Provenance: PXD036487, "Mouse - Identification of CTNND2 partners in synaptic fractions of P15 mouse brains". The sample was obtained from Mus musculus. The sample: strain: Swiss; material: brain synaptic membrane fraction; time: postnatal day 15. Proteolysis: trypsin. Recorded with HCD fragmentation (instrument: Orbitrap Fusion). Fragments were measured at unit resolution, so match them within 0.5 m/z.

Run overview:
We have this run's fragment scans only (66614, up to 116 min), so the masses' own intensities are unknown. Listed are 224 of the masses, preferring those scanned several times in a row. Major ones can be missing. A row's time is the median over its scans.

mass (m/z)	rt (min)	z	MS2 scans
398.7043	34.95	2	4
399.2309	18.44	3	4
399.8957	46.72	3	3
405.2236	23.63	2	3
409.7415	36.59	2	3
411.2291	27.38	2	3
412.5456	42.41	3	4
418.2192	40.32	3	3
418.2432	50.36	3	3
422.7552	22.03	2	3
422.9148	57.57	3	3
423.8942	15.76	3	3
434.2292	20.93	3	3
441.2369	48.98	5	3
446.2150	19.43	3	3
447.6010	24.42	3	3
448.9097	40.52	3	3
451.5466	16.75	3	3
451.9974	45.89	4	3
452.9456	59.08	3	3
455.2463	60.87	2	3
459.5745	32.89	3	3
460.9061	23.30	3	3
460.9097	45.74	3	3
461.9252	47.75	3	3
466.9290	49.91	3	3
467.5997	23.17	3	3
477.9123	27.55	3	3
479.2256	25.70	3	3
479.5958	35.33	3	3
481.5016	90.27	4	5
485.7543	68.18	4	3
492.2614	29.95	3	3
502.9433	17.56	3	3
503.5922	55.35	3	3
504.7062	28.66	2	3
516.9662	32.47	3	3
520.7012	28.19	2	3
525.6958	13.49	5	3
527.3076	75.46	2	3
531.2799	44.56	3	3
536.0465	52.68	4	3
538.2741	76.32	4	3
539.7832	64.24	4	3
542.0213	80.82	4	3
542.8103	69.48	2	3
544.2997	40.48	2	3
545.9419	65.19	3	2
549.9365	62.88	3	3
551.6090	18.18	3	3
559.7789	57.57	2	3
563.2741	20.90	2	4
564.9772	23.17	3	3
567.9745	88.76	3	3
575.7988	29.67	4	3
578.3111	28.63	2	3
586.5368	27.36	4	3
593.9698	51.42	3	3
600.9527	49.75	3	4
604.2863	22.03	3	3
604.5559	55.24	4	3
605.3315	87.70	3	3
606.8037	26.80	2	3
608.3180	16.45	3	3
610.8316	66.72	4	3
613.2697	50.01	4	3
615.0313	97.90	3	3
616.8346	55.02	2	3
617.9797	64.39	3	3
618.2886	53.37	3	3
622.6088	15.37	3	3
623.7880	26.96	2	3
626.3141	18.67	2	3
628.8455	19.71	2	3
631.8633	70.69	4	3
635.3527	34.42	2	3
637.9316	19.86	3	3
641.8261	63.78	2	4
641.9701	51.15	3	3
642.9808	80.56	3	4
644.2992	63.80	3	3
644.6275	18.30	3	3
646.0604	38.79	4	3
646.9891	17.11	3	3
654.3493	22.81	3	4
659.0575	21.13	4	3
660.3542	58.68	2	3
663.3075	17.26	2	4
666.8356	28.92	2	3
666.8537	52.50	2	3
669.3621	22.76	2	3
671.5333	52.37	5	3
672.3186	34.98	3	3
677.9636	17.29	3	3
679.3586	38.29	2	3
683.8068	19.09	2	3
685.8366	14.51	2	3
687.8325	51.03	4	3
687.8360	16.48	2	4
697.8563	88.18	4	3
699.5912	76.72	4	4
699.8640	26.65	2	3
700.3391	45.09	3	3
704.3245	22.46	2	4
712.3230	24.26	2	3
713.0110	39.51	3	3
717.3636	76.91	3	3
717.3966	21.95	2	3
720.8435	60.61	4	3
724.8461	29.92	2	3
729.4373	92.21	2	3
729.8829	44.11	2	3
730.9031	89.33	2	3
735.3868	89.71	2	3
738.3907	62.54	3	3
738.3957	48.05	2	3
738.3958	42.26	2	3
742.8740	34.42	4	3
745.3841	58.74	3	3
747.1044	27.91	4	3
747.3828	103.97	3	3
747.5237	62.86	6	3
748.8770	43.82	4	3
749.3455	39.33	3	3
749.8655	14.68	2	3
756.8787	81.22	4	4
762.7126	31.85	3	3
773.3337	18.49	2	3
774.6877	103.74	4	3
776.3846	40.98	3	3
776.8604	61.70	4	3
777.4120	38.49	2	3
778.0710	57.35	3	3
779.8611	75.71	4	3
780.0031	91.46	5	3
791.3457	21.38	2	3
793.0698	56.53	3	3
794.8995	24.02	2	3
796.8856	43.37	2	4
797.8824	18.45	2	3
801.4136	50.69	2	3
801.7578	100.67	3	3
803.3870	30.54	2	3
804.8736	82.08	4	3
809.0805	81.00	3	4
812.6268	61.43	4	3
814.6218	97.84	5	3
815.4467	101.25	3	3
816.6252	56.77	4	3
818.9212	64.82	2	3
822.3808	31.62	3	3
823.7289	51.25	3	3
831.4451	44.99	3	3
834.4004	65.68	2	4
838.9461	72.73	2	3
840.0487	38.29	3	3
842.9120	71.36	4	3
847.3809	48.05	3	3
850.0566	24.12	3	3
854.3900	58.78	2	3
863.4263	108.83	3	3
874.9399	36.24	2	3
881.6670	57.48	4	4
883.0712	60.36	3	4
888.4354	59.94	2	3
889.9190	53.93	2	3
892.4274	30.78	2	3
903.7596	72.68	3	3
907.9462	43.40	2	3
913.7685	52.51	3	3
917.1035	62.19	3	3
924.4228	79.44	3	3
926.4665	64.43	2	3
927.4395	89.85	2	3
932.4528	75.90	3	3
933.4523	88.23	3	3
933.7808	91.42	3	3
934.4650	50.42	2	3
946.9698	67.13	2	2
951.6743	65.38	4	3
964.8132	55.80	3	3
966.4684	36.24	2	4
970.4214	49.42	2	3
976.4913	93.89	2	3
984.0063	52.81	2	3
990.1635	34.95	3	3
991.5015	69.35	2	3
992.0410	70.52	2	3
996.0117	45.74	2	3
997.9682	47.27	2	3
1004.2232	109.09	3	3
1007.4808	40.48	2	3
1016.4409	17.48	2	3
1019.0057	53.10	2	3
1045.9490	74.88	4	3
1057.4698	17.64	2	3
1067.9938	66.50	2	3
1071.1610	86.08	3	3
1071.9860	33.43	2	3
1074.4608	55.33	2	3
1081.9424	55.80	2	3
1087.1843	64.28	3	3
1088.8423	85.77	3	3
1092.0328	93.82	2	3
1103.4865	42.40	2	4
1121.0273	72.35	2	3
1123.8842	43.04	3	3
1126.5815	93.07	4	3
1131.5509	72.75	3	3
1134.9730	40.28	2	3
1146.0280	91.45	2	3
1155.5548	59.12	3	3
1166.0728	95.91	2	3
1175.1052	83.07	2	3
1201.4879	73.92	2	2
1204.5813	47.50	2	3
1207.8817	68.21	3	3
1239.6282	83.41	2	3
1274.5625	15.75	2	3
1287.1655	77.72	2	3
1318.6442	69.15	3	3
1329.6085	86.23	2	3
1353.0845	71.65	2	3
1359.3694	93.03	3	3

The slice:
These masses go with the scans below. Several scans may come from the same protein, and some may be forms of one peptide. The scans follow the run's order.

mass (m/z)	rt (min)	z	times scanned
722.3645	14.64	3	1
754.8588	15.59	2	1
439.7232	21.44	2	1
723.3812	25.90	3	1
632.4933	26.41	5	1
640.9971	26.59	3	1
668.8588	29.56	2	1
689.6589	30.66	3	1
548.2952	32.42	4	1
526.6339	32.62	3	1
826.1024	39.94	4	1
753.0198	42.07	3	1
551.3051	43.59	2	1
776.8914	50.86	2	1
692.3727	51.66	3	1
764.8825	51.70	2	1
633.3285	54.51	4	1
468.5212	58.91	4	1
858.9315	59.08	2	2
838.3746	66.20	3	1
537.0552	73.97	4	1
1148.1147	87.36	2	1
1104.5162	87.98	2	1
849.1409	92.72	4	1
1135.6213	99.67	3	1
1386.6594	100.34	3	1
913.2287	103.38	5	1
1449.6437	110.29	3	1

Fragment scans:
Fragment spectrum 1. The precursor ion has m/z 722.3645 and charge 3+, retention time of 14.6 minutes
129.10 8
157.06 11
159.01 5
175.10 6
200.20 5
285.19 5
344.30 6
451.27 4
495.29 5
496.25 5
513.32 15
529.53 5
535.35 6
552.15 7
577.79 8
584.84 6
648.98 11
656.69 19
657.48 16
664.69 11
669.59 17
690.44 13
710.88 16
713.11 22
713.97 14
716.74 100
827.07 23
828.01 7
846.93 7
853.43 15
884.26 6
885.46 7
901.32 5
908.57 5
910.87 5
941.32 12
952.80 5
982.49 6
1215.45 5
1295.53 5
Likeliest peptide: QRLDNPEPISNGRPQSNSR, confident, 99%
Source protein: Presenilin-1 (Psen1, P49769)
Interpreted peaks: 716.74: prec-H2O 3+ | 827.07: y15 2+ | 656.69: y12 2+ | 853.43: b7 | 513.32: b4 | 941.32: y17 2+ | 157.06: y1-H2O | 664.69: b18 3+ | 175.10: y1 | 952.80: b17 2+ | 901.32: y8 | 285.19: b2 | 496.25: b4-NH3 | 495.29: b4-H2O | 1215.45: y11 | 451.27: y8 2+

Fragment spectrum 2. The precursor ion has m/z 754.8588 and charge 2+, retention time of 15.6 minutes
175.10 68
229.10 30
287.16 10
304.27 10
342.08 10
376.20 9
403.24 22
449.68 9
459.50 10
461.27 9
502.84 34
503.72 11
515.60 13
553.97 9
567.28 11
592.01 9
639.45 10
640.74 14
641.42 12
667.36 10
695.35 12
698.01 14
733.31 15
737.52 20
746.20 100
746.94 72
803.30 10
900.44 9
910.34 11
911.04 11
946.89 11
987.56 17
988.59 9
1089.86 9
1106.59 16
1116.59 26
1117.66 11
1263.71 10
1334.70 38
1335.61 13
Likeliest peptide: NNFESTRQEVER, confident, 99%
Source protein: Rho GTPase-activating protein 42 (Arhgap42, B2RQE8)
Interpreted peaks: 746.20: prec-H2O 2+ | 175.10: y1 | 1334.70: b11 | 502.84: y8 2+ | 229.10: b2 | 1116.59: y9-NH3 | 403.24: y3 | 987.56: y8-NH3 | 1106.59: b9 | 698.01: y11 2+ | 640.74: y10 2+ | 1335.61: b11 13C | 567.28: y9 2+ | 1117.66: y9-NH3 13C | 304.27: y2 | 459.50: y7 2+ | 287.16: y2-NH3 | 376.20: b3 | 988.59: y8-NH3 13C | 553.97: b9 2+ | 900.44: y7-NH3

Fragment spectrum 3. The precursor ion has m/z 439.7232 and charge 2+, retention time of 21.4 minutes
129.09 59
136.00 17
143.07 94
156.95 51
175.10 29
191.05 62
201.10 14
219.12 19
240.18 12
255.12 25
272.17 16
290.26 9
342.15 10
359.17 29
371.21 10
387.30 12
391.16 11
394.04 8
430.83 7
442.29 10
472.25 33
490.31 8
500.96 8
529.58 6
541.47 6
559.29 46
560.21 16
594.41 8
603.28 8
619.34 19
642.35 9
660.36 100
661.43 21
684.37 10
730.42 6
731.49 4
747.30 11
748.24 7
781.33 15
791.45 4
Likeliest peptide: SMTSLSPR, confident, 99%
Source protein: Protein KIBRA (Wwc1, Q5SXA9)
Interpreted peaks: 660.36: y6 | 191.05: a2 | 559.29: y5 | 472.25: y4 | 359.17: y3 | 175.10: y1 | 255.12: y2-NH3 | 661.43: y6 13C | 219.12: b2 | 272.17: y2 | 560.21: y5 13C | 201.10: b2-H2O | 387.30: y7-H2O 2+ | 342.15: y3-NH3 | 642.35: y6-H2O | 430.83: prec-H2O 2+ | 791.45: y7

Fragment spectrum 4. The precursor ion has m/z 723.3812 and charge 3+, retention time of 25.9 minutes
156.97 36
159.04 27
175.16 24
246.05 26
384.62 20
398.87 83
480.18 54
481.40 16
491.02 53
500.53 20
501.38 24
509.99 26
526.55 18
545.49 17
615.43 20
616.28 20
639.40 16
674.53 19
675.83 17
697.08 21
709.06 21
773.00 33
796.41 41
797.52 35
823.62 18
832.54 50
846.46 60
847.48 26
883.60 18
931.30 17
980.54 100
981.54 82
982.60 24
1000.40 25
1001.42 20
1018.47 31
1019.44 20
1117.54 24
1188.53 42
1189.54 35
Likeliest peptide: VDRETNTDSVAPSPTVVRPK, probable, 90%
Source protein: Protein KIBRA (Wwc1, Q5SXA9)
Interpreted peaks: 980.54: y9 | 398.87: y7 2+ | 491.02: y9 2+ | 1188.53: b11 | 796.41: y7 | 1189.54: b11 13C | 1018.47: b9 | 509.99: b9 2+ | 1000.40: b9-H2O | 1117.54: b10 | 384.62: y11 3+ | 1019.44: b9 13C | 883.60: y8 | 526.55: y10 2+ | 931.30: b8

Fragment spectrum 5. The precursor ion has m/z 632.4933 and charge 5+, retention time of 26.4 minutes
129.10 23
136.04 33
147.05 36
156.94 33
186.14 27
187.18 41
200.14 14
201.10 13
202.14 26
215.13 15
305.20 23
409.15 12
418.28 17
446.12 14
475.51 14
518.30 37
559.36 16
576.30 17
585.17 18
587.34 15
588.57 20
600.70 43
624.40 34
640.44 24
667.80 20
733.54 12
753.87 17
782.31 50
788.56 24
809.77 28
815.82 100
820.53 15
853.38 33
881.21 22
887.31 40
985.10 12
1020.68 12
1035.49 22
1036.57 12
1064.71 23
Likeliest peptide: ANSNLTLTDTEHENTETDHPSSLQNHPR, probable, 90%
Source protein: Teneurin-4 (Tenm4, Q3UHK6)
Interpreted peaks: 815.82: y21 3+ | 782.31: y20 3+ | 887.31: y23 3+ | 518.30: y9 2+ | 853.38: y22 3+ | 809.77: y14 2+ or y21-H2O 3+ | 186.14: b2 | 1064.71: y18 2+ | 1035.49: y9 | 409.15: y3 | 1036.57: y9 13C | 985.10: b18-H2O 2+

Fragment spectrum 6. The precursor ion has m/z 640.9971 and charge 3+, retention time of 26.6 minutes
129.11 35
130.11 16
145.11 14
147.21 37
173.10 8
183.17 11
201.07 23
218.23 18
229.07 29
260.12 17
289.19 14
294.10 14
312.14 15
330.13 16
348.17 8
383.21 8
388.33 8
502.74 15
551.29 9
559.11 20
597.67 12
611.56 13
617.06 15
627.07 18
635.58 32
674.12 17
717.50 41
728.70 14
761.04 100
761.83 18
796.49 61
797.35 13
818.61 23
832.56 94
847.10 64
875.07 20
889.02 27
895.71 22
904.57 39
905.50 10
Likeliest peptide: LDTASSNGYQRPGSVVAAK, confident, 99%
Source protein: Rho GTPase-activating protein 42 (Arhgap42, B2RQE8)
Interpreted peaks: 761.04: y15 2+ | 847.10: y17 2+ | 796.49: y16 2+ | 717.50: y14 2+ | 904.57: y18 2+ | 147.21: y1 | 129.11: y1-H2O | 229.07: b2 | 218.23: y2 | 674.12: y13 2+ | 330.13: b3 | 617.06: y12 2+ | 312.14: b3-H2O | 289.19: y3 | 145.11: y3 2+ | 388.33: y4 | 383.21: b4-H2O

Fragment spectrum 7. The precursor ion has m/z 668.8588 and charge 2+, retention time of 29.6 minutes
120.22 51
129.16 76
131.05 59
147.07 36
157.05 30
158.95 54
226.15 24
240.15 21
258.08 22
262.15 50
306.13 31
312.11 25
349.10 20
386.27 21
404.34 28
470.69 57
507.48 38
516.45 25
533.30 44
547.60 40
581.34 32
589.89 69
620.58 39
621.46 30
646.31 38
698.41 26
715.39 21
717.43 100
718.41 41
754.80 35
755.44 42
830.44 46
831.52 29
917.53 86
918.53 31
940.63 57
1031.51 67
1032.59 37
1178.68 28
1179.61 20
Likeliest peptide: SAFNSIAIEKEK, confident, 99%
Source protein: Oxysterol-binding protein-related protein 6 (Osbpl6, Q8BXR9)
Interpreted peaks: 717.43: y6 | 917.53: y8 | 129.16: y1-H2O | 589.89: y10 2+ | 1031.51: y9 | 131.05: a2 | 158.95: b2 | 120.22: imm(F) | 830.44: y7 | 533.30: y4 | 718.41: y6 13C | 646.31: y5 | 1032.59: y9 13C | 147.07: y1 | 918.53: y8 13C | 306.13: b3 | 831.52: y7 13C | 1178.68: y10 | 404.34: y3 | 516.45: y9 2+ | 258.08: y2-H2O | 386.27: y3-H2O | 1179.61: y10 13C

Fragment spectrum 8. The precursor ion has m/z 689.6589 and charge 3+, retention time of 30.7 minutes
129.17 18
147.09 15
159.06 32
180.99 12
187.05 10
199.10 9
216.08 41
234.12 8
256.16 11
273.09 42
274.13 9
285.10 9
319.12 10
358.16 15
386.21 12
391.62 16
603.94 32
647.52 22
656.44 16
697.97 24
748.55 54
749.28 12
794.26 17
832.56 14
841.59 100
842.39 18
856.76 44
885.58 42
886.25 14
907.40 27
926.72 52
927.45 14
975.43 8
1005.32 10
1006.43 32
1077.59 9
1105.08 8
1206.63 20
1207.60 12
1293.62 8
Likeliest peptide: SQGLWTTSPESSSREDATK, confident, 99%
Source protein: Rho GTPase-activating protein 42 (Arhgap42, B2RQE8)
Interpreted peaks: 841.59: y15 2+ | 748.55: y14 2+ | 926.72: y17 2+ | 273.09: b3 | 216.08: b2 | 159.06: imm(W) | 603.94: y11 2+ | 697.97: y13 2+ | 647.52: y12 2+ | 1206.63: y11 | 129.17: y1-H2O | 147.09: y1 | 358.16: a4 | 832.56: y15-H2O 2+ | 1207.60: y11 13C | 386.21: b4 | 256.16: b3-NH3 | 319.12: y3 | 199.10: b2-NH3 | 1293.62: y12

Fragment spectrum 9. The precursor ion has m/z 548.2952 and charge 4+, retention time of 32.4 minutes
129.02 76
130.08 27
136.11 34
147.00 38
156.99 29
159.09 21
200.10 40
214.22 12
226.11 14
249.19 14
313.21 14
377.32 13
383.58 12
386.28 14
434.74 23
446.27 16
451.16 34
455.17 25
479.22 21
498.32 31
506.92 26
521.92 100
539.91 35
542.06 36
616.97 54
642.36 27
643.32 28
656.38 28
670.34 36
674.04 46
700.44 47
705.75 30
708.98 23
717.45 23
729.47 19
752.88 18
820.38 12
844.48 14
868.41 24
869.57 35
Relative to scan 6, this peptide measures about 269.18 Da heavier. Recurring here: scan 6's y1, y12 2+, y13 2+ and y14 2+. Moved by the same mass: that scan's b2 to 498.32 (b4 here).
Likeliest peptide: LRLDTASSNGYQRPGSVVAAK, probable, 90%
Source protein: Rho GTPase-activating protein 42 (Arhgap42, B2RQE8)
Interpreted peaks: 129.02: y1-H2O | 616.97: y12 2+ | 674.04: y13 2+ | 200.10: y2-H2O | 147.00: y1 | 670.34: b6 | 539.91: b15 3+ | 136.11: imm(Y) | 498.32: b4 | 642.36: a6 | 506.92: y10 2+ | 717.45: y14 2+ | 729.47: a7 | 844.48: b8

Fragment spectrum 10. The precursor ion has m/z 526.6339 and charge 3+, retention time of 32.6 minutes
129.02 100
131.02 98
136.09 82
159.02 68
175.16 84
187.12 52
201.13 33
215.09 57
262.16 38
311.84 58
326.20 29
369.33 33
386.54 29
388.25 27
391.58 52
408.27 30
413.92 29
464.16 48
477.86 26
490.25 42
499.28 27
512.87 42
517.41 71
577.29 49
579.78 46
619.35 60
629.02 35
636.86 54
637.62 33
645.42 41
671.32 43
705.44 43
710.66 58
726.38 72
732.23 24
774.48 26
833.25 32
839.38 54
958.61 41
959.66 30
Compared with scan 7, the neutral mass is about 241.18 Da heavier. Recurring here: scan 7's b2. Moved by the same mass, divided by the ion's charge: that scan's y1 to 388.25 (y3 here), y3 to 645.42 (y5 here), y4 to 774.48 (y6 here), y6 to 958.61 (y8 here), y9 2+ to 636.86 (y11 2+ here).
Likeliest peptide: SAFNSIAIEKEKLK, confident, 99%
Source protein: Oxysterol-binding protein-related protein 6 (Osbpl6, Q8BXR9)
Interpreted peaks: 129.02: y1-H2O | 131.02: a2 | 517.41: y4 | 159.02: b2 | 710.66: y12 2+ | 636.86: y11 2+ | 579.78: y10 2+ | 958.61: y8 | 645.42: y5 | 959.66: y8 13C | 499.28: y4-H2O | 388.25: y3 | 774.48: y6

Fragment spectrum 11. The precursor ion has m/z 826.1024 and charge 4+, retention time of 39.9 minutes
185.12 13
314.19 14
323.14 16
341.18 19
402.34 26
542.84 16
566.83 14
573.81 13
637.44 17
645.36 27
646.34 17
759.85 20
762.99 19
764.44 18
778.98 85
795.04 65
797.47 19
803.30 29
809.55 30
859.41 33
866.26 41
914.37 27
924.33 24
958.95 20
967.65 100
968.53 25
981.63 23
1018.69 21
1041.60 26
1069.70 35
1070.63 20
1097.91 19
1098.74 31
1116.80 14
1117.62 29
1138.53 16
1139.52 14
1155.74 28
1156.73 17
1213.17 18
Likeliest peptide: ETQDSGSGNDDGGFSEEWEAQRDSHLGPHR selected as M+1, probable, 90%
Source protein: Presenilin-1 (Psen1, P49769)
Interpreted peaks: 967.65: y16 2+ | 795.04: y13 2+ | 866.26: y23 3+ | 1069.70: y18 2+ | 859.41: y14 2+ or b9-NH3 | 803.30: y7 | 1155.74: y20 2+ | 645.36: y16 3+ | 914.37: y25 3+ | 402.34: y7 2+ | 924.33: y15 2+ | 981.63: y27 3+ | 1097.91: y19 2+ | 341.18: b3-H2O | 1213.17: y21 2+ | 637.44: y11 2+

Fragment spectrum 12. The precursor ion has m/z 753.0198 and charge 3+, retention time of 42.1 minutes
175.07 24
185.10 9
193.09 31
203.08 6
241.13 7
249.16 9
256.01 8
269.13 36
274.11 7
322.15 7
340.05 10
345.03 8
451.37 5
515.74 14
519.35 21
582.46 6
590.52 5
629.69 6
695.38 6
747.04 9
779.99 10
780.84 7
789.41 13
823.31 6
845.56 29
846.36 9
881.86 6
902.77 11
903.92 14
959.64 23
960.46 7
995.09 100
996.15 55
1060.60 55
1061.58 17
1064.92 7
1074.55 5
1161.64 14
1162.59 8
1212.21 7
Likeliest peptide: HMALDMGNEIDTQNRQIDR, confident, 99%
Source protein: Synaptosomal-associated protein 25 (Snap25, P60879)
Interpreted peaks: 995.09: y17 2+ | 1060.60: y18 2+ | 269.13: b2 | 845.56: y14 2+ | 175.07: y1 | 959.64: y16 2+ | 515.74: y8 2+ | 902.77: y15 2+ | 340.05: b3 | 779.99: y13 2+ | 747.04: prec-H2O 3+ | 322.15: b3-H2O | 241.13: a2 | 629.69: y10 2+

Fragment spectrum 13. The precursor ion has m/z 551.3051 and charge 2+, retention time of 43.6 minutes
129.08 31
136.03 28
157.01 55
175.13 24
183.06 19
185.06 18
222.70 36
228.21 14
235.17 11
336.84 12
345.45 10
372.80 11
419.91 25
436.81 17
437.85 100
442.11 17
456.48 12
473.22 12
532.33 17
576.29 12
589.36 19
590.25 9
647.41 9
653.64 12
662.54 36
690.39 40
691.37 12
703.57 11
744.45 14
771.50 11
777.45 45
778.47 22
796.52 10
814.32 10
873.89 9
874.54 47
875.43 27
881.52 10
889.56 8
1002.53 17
Likeliest peptide: VGAPSTGPFLR, confident, 99%
Source protein: Protein KIBRA (Wwc1, Q5SXA9)
Interpreted peaks: 437.85: y8 2+ | 157.01: b2 | 874.54: y8 | 777.45: y7 | 690.39: y6 | 129.08: a2 | 875.43: y8 13C | 175.13: y1 | 778.47: y7 13C | 589.36: y5 | 532.33: y4 | 1002.53: y10 | 228.21: b3 | 336.84: y6-H2O 2+ | 473.22: y9 2+ | 691.37: y6 13C | 814.32: b9 | 590.25: y5 13C

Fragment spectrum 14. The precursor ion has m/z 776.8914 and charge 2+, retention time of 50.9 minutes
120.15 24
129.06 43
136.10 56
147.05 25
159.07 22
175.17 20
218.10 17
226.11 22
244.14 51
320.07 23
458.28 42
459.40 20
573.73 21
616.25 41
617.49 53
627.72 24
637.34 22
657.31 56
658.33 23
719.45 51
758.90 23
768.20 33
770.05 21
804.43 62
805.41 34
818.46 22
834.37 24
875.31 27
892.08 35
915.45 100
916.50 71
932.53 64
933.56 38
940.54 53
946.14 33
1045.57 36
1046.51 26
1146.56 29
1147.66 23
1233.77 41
Likeliest peptide: DGFSTLQFPRGEAK, confident, 99%
Source protein: Disks large-associated protein 4 (Dlgap4, B1AZP2)
Interpreted peaks: 932.53: y8 | 804.43: y7 | 657.31: y6 | 617.49: y11 2+ | 719.45: y13 2+ | 129.06: y1-H2O | 1233.77: y11 | 933.56: y8 13C | 1045.57: y9 | 805.41: y7 13C | 768.20: prec-H2O 2+ | 1146.56: y10 | 1046.51: y9 13C | 147.05: y1 | 120.15: imm(F) | 320.07: b3 | 1147.66: y10 13C | 658.33: y6 13C | 573.73: y10 2+ | 218.10: y2

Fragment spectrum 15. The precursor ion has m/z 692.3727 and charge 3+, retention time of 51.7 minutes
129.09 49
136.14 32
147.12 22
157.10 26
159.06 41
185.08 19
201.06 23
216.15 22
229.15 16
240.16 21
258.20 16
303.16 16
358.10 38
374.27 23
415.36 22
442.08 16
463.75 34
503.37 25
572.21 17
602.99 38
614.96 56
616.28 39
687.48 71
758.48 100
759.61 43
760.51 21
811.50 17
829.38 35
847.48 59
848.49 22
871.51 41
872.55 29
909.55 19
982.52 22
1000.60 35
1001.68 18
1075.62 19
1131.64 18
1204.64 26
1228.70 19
Likeliest peptide: GSLGKDTTSPMELAALEKVK, confident, 99%
Source protein: Phosphofurin acidic cluster sorting protein 1 (Pacs1, Q8K212)
Interpreted peaks: 758.48: y7 | 687.48: y6 | 847.48: b9 | 614.96: y11 2+ | 129.09: y1-H2O | 871.51: y8 | 616.28: y5 | 602.99: b12 2+ | 1000.60: y9 | 829.38: b9-H2O | 463.75: b10-H2O 2+ | 872.55: y8 13C | 1204.64: b12 | 503.37: y4 | 374.27: y3 | 147.12: y1 | 982.52: y9-H2O | 848.49: b9 13C | 415.36: a5 or b9-H2O 2+ | 240.16: b3-H2O | 909.55: y17 2+ | 1075.62: b11 | 1228.70: y11 | 1001.68: y9 13C | 1131.64: y10 | 229.15: y2-NH3 | 258.20: b3

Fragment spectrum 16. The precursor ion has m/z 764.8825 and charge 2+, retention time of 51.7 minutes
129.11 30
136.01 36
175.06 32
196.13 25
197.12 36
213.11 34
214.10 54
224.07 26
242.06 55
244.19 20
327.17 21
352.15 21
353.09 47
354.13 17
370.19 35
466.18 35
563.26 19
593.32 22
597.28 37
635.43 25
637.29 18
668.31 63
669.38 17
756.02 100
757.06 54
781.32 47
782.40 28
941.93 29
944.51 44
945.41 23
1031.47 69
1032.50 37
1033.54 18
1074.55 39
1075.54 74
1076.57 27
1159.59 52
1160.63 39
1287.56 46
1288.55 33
Likeliest peptide: QLQQSYLAMYQR, confident, 99%
Source protein: Leucine zipper putative tumor suppressor 1 (Lzts1, P60853)
Interpreted peaks: 756.02: prec-H2O 2+ | 1031.47: y8 | 668.31: y5 | 242.06: b2 | 214.10: a2 | 1159.59: y9 | 353.09: b3-NH3 | 781.32: y6 | 1287.56: y10 | 944.51: y7 | 1160.63: y9 13C | 1032.50: y8 13C | 597.28: y4 | 136.01: imm(Y) | 370.19: b3 | 466.18: y3 | 1288.55: y10 13C | 175.06: y1 | 782.40: y6 13C | 224.07: b2-H2O | 635.43: y10-H2O 2+ | 945.41: y7 13C | 352.15: b3-H2O | 669.38: y5 13C

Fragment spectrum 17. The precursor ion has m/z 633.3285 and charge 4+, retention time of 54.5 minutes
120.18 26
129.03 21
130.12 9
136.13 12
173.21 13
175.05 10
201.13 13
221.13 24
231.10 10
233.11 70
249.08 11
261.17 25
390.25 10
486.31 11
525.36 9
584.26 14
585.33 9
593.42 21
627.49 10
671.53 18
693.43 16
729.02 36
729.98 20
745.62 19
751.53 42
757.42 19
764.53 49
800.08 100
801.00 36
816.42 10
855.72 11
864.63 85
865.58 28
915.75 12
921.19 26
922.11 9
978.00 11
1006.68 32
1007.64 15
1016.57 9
Likeliest peptide: FLEEGNLEAAAAEKQRVEELQR, confident, 99%
Source protein: Oxysterol-binding protein-related protein 6 (Osbpl6, Q8BXR9)
Interpreted peaks: 800.08: y14 2+ | 864.63: y15 2+ | 233.11: a2 | 764.53: y13 2+ | 729.02: y12 2+ | 1006.68: y18 2+ | 921.19: y16 2+ | 120.18: imm(F) | 261.17: b2 | 593.42: y9 2+ | 671.53: y18 3+ | 693.43: y11 2+ | 978.00: y17 2+ | 390.25: b3 | 175.05: y1

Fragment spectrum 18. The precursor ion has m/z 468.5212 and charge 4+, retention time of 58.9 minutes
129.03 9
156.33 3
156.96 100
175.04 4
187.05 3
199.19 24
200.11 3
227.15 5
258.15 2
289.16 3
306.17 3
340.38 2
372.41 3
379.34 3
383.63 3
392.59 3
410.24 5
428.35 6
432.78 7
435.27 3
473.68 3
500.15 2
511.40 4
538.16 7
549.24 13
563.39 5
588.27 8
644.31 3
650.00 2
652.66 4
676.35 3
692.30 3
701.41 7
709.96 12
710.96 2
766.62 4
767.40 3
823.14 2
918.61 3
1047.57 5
Likeliest peptide: LILINEKEELLKEMR, confident, 99%
Source protein: Protein KIBRA (Wwc1, Q5SXA9)
Interpreted peaks: 156.96: y1-H2O | 199.19: a2 | 549.24: y13 3+ | 709.96: y11 2+ or b12-H2O 2+ | 588.27: y9 2+ | 227.15: b2 | 1047.57: y8 | 563.39: y4 | 766.62: y12 2+ | 175.04: y1 | 435.27: y3 | 676.35: y5 | 289.16: y2-NH3 | 306.17: y2 | 918.61: y7 | 340.38: b3

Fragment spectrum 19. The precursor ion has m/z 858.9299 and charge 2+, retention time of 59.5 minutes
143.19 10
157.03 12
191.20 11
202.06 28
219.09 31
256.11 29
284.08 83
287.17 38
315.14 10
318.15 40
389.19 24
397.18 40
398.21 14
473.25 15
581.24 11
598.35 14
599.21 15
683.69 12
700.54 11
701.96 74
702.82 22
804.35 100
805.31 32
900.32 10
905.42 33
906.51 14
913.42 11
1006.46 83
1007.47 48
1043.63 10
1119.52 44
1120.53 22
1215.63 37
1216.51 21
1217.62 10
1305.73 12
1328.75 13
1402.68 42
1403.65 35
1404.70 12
Likeliest peptide: SGGIPWITTPSSSNGQK, probable, 90%
Source protein: Rho GTPase-activating protein 42 (Arhgap42, B2RQE8)
Interpreted peaks: 804.35: y8 | 1006.46: y10 | 701.96: y13 2+ | 1007.47: y10 13C | 1119.52: y11 | 1402.68: y13 | 287.17: a4 | 1403.65: y13 13C | 905.42: y9 | 805.31: y8 13C | 202.06: b3 | 1120.53: y11 13C | 598.35: b6 | 906.51: y9 13C | 1305.73: y12 | 913.42: b9 | 581.24: b6-NH3 | 315.14: b4

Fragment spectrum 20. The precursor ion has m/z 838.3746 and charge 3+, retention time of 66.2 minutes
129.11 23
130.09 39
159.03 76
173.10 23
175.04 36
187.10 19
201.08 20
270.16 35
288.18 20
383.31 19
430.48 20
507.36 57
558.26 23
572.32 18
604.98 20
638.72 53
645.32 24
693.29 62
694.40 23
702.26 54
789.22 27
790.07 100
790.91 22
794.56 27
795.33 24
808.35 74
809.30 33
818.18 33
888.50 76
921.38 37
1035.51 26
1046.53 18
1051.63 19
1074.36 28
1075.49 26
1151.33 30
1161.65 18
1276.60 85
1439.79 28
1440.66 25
Likeliest peptide: SRSNISGWWSSDDNLDGEGGAFR, confident, 98%
Source protein: Disks large-associated protein 4 (Dlgap4, B1AZP2)
Interpreted peaks: 159.03: imm(W) | 888.50: b8 | 808.35: y8 | 693.29: y7 | 507.36: y5 | 702.26: b7 | 921.38: y9 | 175.04: y1 | 809.30: y8 13C | 1074.36: b9 | 1439.79: y14 | 1035.51: y10 | 1440.66: y14 13C | 645.32: b6 | 694.40: y7 13C | 558.26: b5 | 1161.65: b10 or b22-NH3 2+ | 1046.53: a9

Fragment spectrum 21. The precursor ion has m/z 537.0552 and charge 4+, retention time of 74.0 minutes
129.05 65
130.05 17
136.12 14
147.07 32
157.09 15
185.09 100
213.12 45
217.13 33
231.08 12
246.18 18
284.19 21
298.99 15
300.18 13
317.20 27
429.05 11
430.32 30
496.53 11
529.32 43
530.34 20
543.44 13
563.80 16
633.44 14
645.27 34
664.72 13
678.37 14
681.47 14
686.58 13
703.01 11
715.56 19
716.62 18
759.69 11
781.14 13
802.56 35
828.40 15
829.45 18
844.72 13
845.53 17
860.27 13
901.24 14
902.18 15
Likeliest peptide: LVMLKEMDKDLNSVVIAVK, confident, 99%
Source protein: Phosphofurin acidic cluster sorting protein 1 (Pacs1, Q8K212)
Interpreted peaks: 185.09: a2 | 129.05: y1-H2O | 213.12: b2 | 529.32: y5 | 645.27: y17 3+ | 147.07: y1 | 430.32: y4 | 317.20: y3 | 530.34: y5 13C | 246.18: y2 | 829.45: y8 | 563.80: y15 3+ | 828.40: b7-NH3 | 678.37: y18 3+ | 781.14: y14 2+ | 759.69: b13 2+

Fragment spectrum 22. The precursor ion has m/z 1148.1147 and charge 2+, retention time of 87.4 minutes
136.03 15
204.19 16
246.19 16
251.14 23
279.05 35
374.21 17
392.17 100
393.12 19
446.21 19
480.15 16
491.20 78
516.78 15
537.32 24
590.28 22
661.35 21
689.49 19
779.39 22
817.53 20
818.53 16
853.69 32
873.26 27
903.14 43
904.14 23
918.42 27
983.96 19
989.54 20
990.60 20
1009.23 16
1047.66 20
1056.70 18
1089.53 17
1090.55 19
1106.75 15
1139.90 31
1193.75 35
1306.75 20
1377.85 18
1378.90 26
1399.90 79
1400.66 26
Likeliest peptide: DYLVVAQEALSAQKEIYQVK, confident, 99%
Source protein: Protein KIBRA (Wwc1, Q5SXA9)
Interpreted peaks: 392.17: b3 | 491.20: b4 | 903.14: y16 2+ | 279.05: b2 | 1193.75: y10 | 853.69: y15 2+ | 1139.90: prec-NH3 2+ | 918.42: b8 | 537.32: y4 | 251.14: a2 | 590.28: b5 | 779.39: y6 | 661.35: b6 | 1306.75: y11 | 989.54: b9 | 689.49: y12 2+ | 393.12: b3 13C | 1090.55: y19 2+ | 1377.85: y12 | 1089.53: y9-NH3 | 374.21: y3 or b3-H2O | 246.19: y2 | 1009.23: y18 2+ | 136.03: imm(Y) | 1106.75: y9

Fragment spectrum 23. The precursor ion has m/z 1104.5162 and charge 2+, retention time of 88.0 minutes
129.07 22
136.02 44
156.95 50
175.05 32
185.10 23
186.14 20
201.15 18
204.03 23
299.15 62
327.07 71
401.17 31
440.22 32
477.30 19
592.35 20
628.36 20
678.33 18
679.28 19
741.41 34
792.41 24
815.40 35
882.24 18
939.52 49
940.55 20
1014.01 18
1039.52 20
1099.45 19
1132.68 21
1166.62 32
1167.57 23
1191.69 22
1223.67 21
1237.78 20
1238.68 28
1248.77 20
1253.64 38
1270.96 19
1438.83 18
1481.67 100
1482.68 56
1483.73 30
Likeliest peptide: YYLATDPMSGAVFLSDTNSR, confident, 99%
Source protein: Teneurin-4 (Tenm4, Q3UHK6)
Interpreted peaks: 1481.67: y14 | 327.07: b2 | 299.15: a2 | 1482.68: y14 13C | 939.52: y8 | 1253.64: y12 | 741.41: y14 2+ | 175.05: y1 | 440.22: b3 | 1166.62: y11 | 792.41: y7 | 1167.57: y11 13C | 940.55: y8 13C | 592.35: y5 | 1099.45: b10 | 477.30: y4 | 679.28: y6 | 1014.01: y19-H2O 2+

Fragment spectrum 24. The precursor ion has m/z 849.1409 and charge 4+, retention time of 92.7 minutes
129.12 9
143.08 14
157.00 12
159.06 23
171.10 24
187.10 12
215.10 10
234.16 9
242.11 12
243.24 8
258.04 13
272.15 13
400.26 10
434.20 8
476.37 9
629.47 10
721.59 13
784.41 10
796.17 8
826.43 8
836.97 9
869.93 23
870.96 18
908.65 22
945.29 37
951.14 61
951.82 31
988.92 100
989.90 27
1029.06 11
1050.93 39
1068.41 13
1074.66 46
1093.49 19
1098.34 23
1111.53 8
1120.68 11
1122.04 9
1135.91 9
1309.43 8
Likeliest peptide: VAAWLQDSEEMDRCAEDLAHCQSNLVELSK selected as M+3, probable, 90%
Source protein: Oxysterol-binding protein-related protein 6 (Osbpl6, Q8BXR9)
Interpreted peaks: 988.92: y26 3+ | 951.14: y25 3+ | 1050.93: y27 3+ | 171.10: b2 | 159.06: imm(W) | 869.93: y23 3+ or y16-H2O 2+ | 143.08: a2 | 721.59: y13 2+ | 242.11: b3 | 1120.68: y10 | 400.26: a4 | 629.47: y11 2+ | 784.41: b7 | 129.12: y1-H2O | 476.37: y4 | 234.16: y2 | 1135.91: b20 2+ | 1111.53: b10-H2O

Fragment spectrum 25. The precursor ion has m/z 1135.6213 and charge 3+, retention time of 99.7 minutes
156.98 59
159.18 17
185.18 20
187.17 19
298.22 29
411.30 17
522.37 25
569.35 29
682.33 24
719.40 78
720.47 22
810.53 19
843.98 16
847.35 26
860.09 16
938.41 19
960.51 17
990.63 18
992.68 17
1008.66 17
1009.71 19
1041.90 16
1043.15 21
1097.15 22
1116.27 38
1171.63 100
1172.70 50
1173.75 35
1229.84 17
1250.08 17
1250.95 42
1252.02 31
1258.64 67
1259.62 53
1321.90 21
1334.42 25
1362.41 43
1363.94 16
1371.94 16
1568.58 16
Likeliest peptide: ALLITGIPERLQQADIEATLSPNLQPLGNYR, probable, 90%
Source protein: PNMA family member 8B (Pnma8b, G3X9N3)
Interpreted peaks: 1171.63: y10 | 719.40: y6 | 1258.64: y11 | 156.98: y1-H2O or a2 | 1259.62: y11 13C | 1172.70: y10 13C | 1362.41: y24 2+ | 298.22: b3 | 569.35: b6 | 847.35: y7 | 682.33: b7 | 720.47: y6 13C | 185.18: b2 | 810.53: b15 2+ | 411.30: b4 | 1008.66: b19-H2O 2+ | 960.51: y8 | 1371.94: y12

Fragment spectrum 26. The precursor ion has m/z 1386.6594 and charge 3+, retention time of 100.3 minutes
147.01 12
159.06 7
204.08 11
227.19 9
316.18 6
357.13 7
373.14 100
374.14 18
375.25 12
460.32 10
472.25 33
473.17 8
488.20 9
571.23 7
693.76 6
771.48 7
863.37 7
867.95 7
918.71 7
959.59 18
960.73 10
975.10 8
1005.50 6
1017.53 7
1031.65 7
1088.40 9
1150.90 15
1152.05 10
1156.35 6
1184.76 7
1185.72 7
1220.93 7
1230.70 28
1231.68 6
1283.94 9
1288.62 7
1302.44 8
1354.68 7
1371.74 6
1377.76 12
Likeliest peptide: STWIKNQDDSLTETDTLEITDQDMFGDVSTSLVVPEK, probable, 90%
Source protein: Phosphofurin acidic cluster sorting protein 1 (Pacs1, Q8K212)
Interpreted peaks: 373.14: y3 | 472.25: y4 | 1230.70: y12 | 374.14: y3 13C | 959.59: y9 | 147.01: y1 | 1377.76: y13 | 960.73: y9 13C | 460.32: a4 | 1088.40: b9 | 488.20: b4 | 473.17: y4 13C | 975.10: b17 2+ | 159.06: imm(W) | 571.23: y5 | 357.13: b3-H2O | 918.71: b16 2+ | 771.48: y7 | 867.95: b15 2+ | 1288.62: b11 | 1231.68: y12 13C | 1371.74: b12-H2O

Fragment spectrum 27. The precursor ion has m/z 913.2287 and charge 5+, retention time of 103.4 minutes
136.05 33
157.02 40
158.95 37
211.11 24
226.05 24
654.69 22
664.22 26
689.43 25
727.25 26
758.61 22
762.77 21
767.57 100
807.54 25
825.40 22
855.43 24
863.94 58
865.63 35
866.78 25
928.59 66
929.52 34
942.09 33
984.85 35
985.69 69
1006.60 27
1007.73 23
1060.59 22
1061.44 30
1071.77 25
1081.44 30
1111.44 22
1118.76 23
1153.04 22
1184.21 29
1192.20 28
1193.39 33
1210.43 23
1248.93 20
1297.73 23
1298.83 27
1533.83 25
Likeliest peptide: DRYTKPLTFADCISDELPLGWEEAYDPQVGDYFIDHNTK, probable, 90%
Source protein: Protein KIBRA (Wwc1, Q5SXA9)
Interpreted peaks: 767.57: y13 2+ | 928.59: b16 2+ | 863.94: b15 2+ | 158.95: imm(W) | 984.85: b17 2+ | 865.63: y22 3+ | 136.05: imm(Y) | 942.09: y16 2+ | 1193.39: b10 | 1081.44: b19-NH3 2+ or b19-H2O 2+ | 1006.60: y17 2+ | 664.22: b5 | 727.25: y6 | 1533.83: y13 | 1297.73: y22 2+ | 1118.76: b20 2+ or b29 3+ | 654.69: b11 2+ or y11 2+ | 762.77: b13 2+ | 1248.93: y21 2+

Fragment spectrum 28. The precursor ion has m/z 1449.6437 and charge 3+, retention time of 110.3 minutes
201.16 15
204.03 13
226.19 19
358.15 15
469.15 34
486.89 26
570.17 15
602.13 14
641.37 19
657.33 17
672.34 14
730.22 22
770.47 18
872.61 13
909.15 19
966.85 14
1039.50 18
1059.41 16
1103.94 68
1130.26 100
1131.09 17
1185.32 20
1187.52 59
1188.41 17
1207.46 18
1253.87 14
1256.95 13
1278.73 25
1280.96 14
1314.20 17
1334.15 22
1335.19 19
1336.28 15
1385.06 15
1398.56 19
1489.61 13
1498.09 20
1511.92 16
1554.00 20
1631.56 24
Likeliest peptide: EVEEDLDELYDSLEMYNPSDSGPEMEETESILSTPKPK selected as M+1, likely, 75% / EVEEDLDELYDSLEMYN(deam)PSDSGPEMEETESILSTPKPK, unlikely, 10%
Source protein: Phosphofurin acidic cluster sorting protein 1 (Pacs1, Q8K212)
Interpreted peaks, assuming the first: 1130.26: y21 2+ | 1187.52: y22 2+ | 469.15: y4 | 1334.15: y24 2+ | 226.19: y2-H2O or y4-H2O 2+ | 1398.56: y25 2+ | 1207.46: a10 | 770.47: y7 | 657.33: y6 | 201.16: a2 | 358.15: b3 | 570.17: y5 | 602.13: b5 | 1256.95: b22-H2O 2+ | 1489.61: y27-H2O 2+

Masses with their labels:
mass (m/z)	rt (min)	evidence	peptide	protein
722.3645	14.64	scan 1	QRLDNPEPISNGRPQSNSR	Psen1
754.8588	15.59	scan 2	NNFESTRQEVER	Arhgap42
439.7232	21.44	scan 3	SMTSLSPR	Wwc1
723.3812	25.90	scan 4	VDRETNTDSVAPSPTVVRPK	Wwc1
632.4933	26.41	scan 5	ANSNLTLTDTEHENTETDHPSSLQNHPR	Tenm4
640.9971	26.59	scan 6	LDTASSNGYQRPGSVVAAK	Arhgap42
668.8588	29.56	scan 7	SAFNSIAIEKEK	Osbpl6
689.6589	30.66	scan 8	SQGLWTTSPESSSREDATK	Arhgap42
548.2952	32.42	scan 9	LRLDTASSNGYQRPGSVVAAK	Arhgap42
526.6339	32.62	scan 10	SAFNSIAIEKEKLK	Osbpl6
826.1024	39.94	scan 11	ETQDSGSGNDDGGFSEEWEAQRDSHLGPHR selected as M+1	Psen1
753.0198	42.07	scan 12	HMALDMGNEIDTQNRQIDR	Snap25
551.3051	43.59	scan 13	VGAPSTGPFLR	Wwc1
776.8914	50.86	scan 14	DGFSTLQFPRGEAK	Dlgap4
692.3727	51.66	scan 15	GSLGKDTTSPMELAALEKVK	Pacs1
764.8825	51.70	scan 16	QLQQSYLAMYQR	Lzts1
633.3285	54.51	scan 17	FLEEGNLEAAAAEKQRVEELQR	Osbpl6
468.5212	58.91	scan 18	LILINEKEELLKEMR	Wwc1
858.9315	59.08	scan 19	SGGIPWITTPSSSNGQK	Arhgap42
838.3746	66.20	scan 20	SRSNISGWWSSDDNLDGEGGAFR	Dlgap4
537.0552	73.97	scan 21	LVMLKEMDKDLNSVVIAVK	Pacs1
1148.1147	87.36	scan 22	DYLVVAQEALSAQKEIYQVK	Wwc1
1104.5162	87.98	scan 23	YYLATDPMSGAVFLSDTNSR	Tenm4
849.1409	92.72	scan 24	VAAWLQDSEEMDRCAEDLAHCQSNLVELSK selected as M+3	Osbpl6
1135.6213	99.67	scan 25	ALLITGIPERLQQADIEATLSPNLQPLGNYR	Pnma8b
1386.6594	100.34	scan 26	STWIKNQDDSLTETDTLEITDQDMFGDVSTSLVVPEK	Pacs1
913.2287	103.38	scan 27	DRYTKPLTFADCISDELPLGWEEAYDPQVGDYFIDHNTK	Wwc1
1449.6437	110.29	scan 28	EVEEDLDELYDSLEMYNPSDSGPEMEETESILSTPKPK selected as M+1 (uncertain)	Pacs1

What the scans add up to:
- Scans 1 and 11: 2 peptides of Presenilin-1 (Psen1, P49769). These scans cover residues 42-60 and 323-352 of its 467 residues.
- Scans 2, 6, 8, 9 and 19: 5 peptides of Rho GTPase-activating protein 42 (Arhgap42, B2RQE8). These scans cover residues 203-214, 625-660 and 749-769 of its 841 residues.
- Scans 3, 4, 13, 18, 22 and 27: 6 peptides of Protein KIBRA (Wwc1, Q5SXA9). These scans cover residues 39-77, 98-117, 341-355, 530-537, 879-898 and 902-912 of its 1104 residues.
- Scans 5 and 23: 2 peptides of Teneurin-4 (Tenm4, Q3UHK6). These scans cover residues 148-175 and 1283-1302 of its 2771 residues.
- Scans 7, 10, 17 and 24: 4 peptides of Oxysterol-binding protein-related protein 6 (Osbpl6, Q8BXR9). These scans cover residues 248-277, 416-429 and 884-905 of its 959 residues.
- Scans 14 and 20: 2 peptides of Disks large-associated protein 4 (Dlgap4, B1AZP2). These scans cover residues 117-130 and 197-219 of its 992 residues.
- Scans 15, 21, 26 and 28: 4 peptides of Phosphofurin acidic cluster sorting protein 1 (Pacs1, Q8K212). These scans cover residues 126-144, 359-396 and 420-476 of its 961 residues.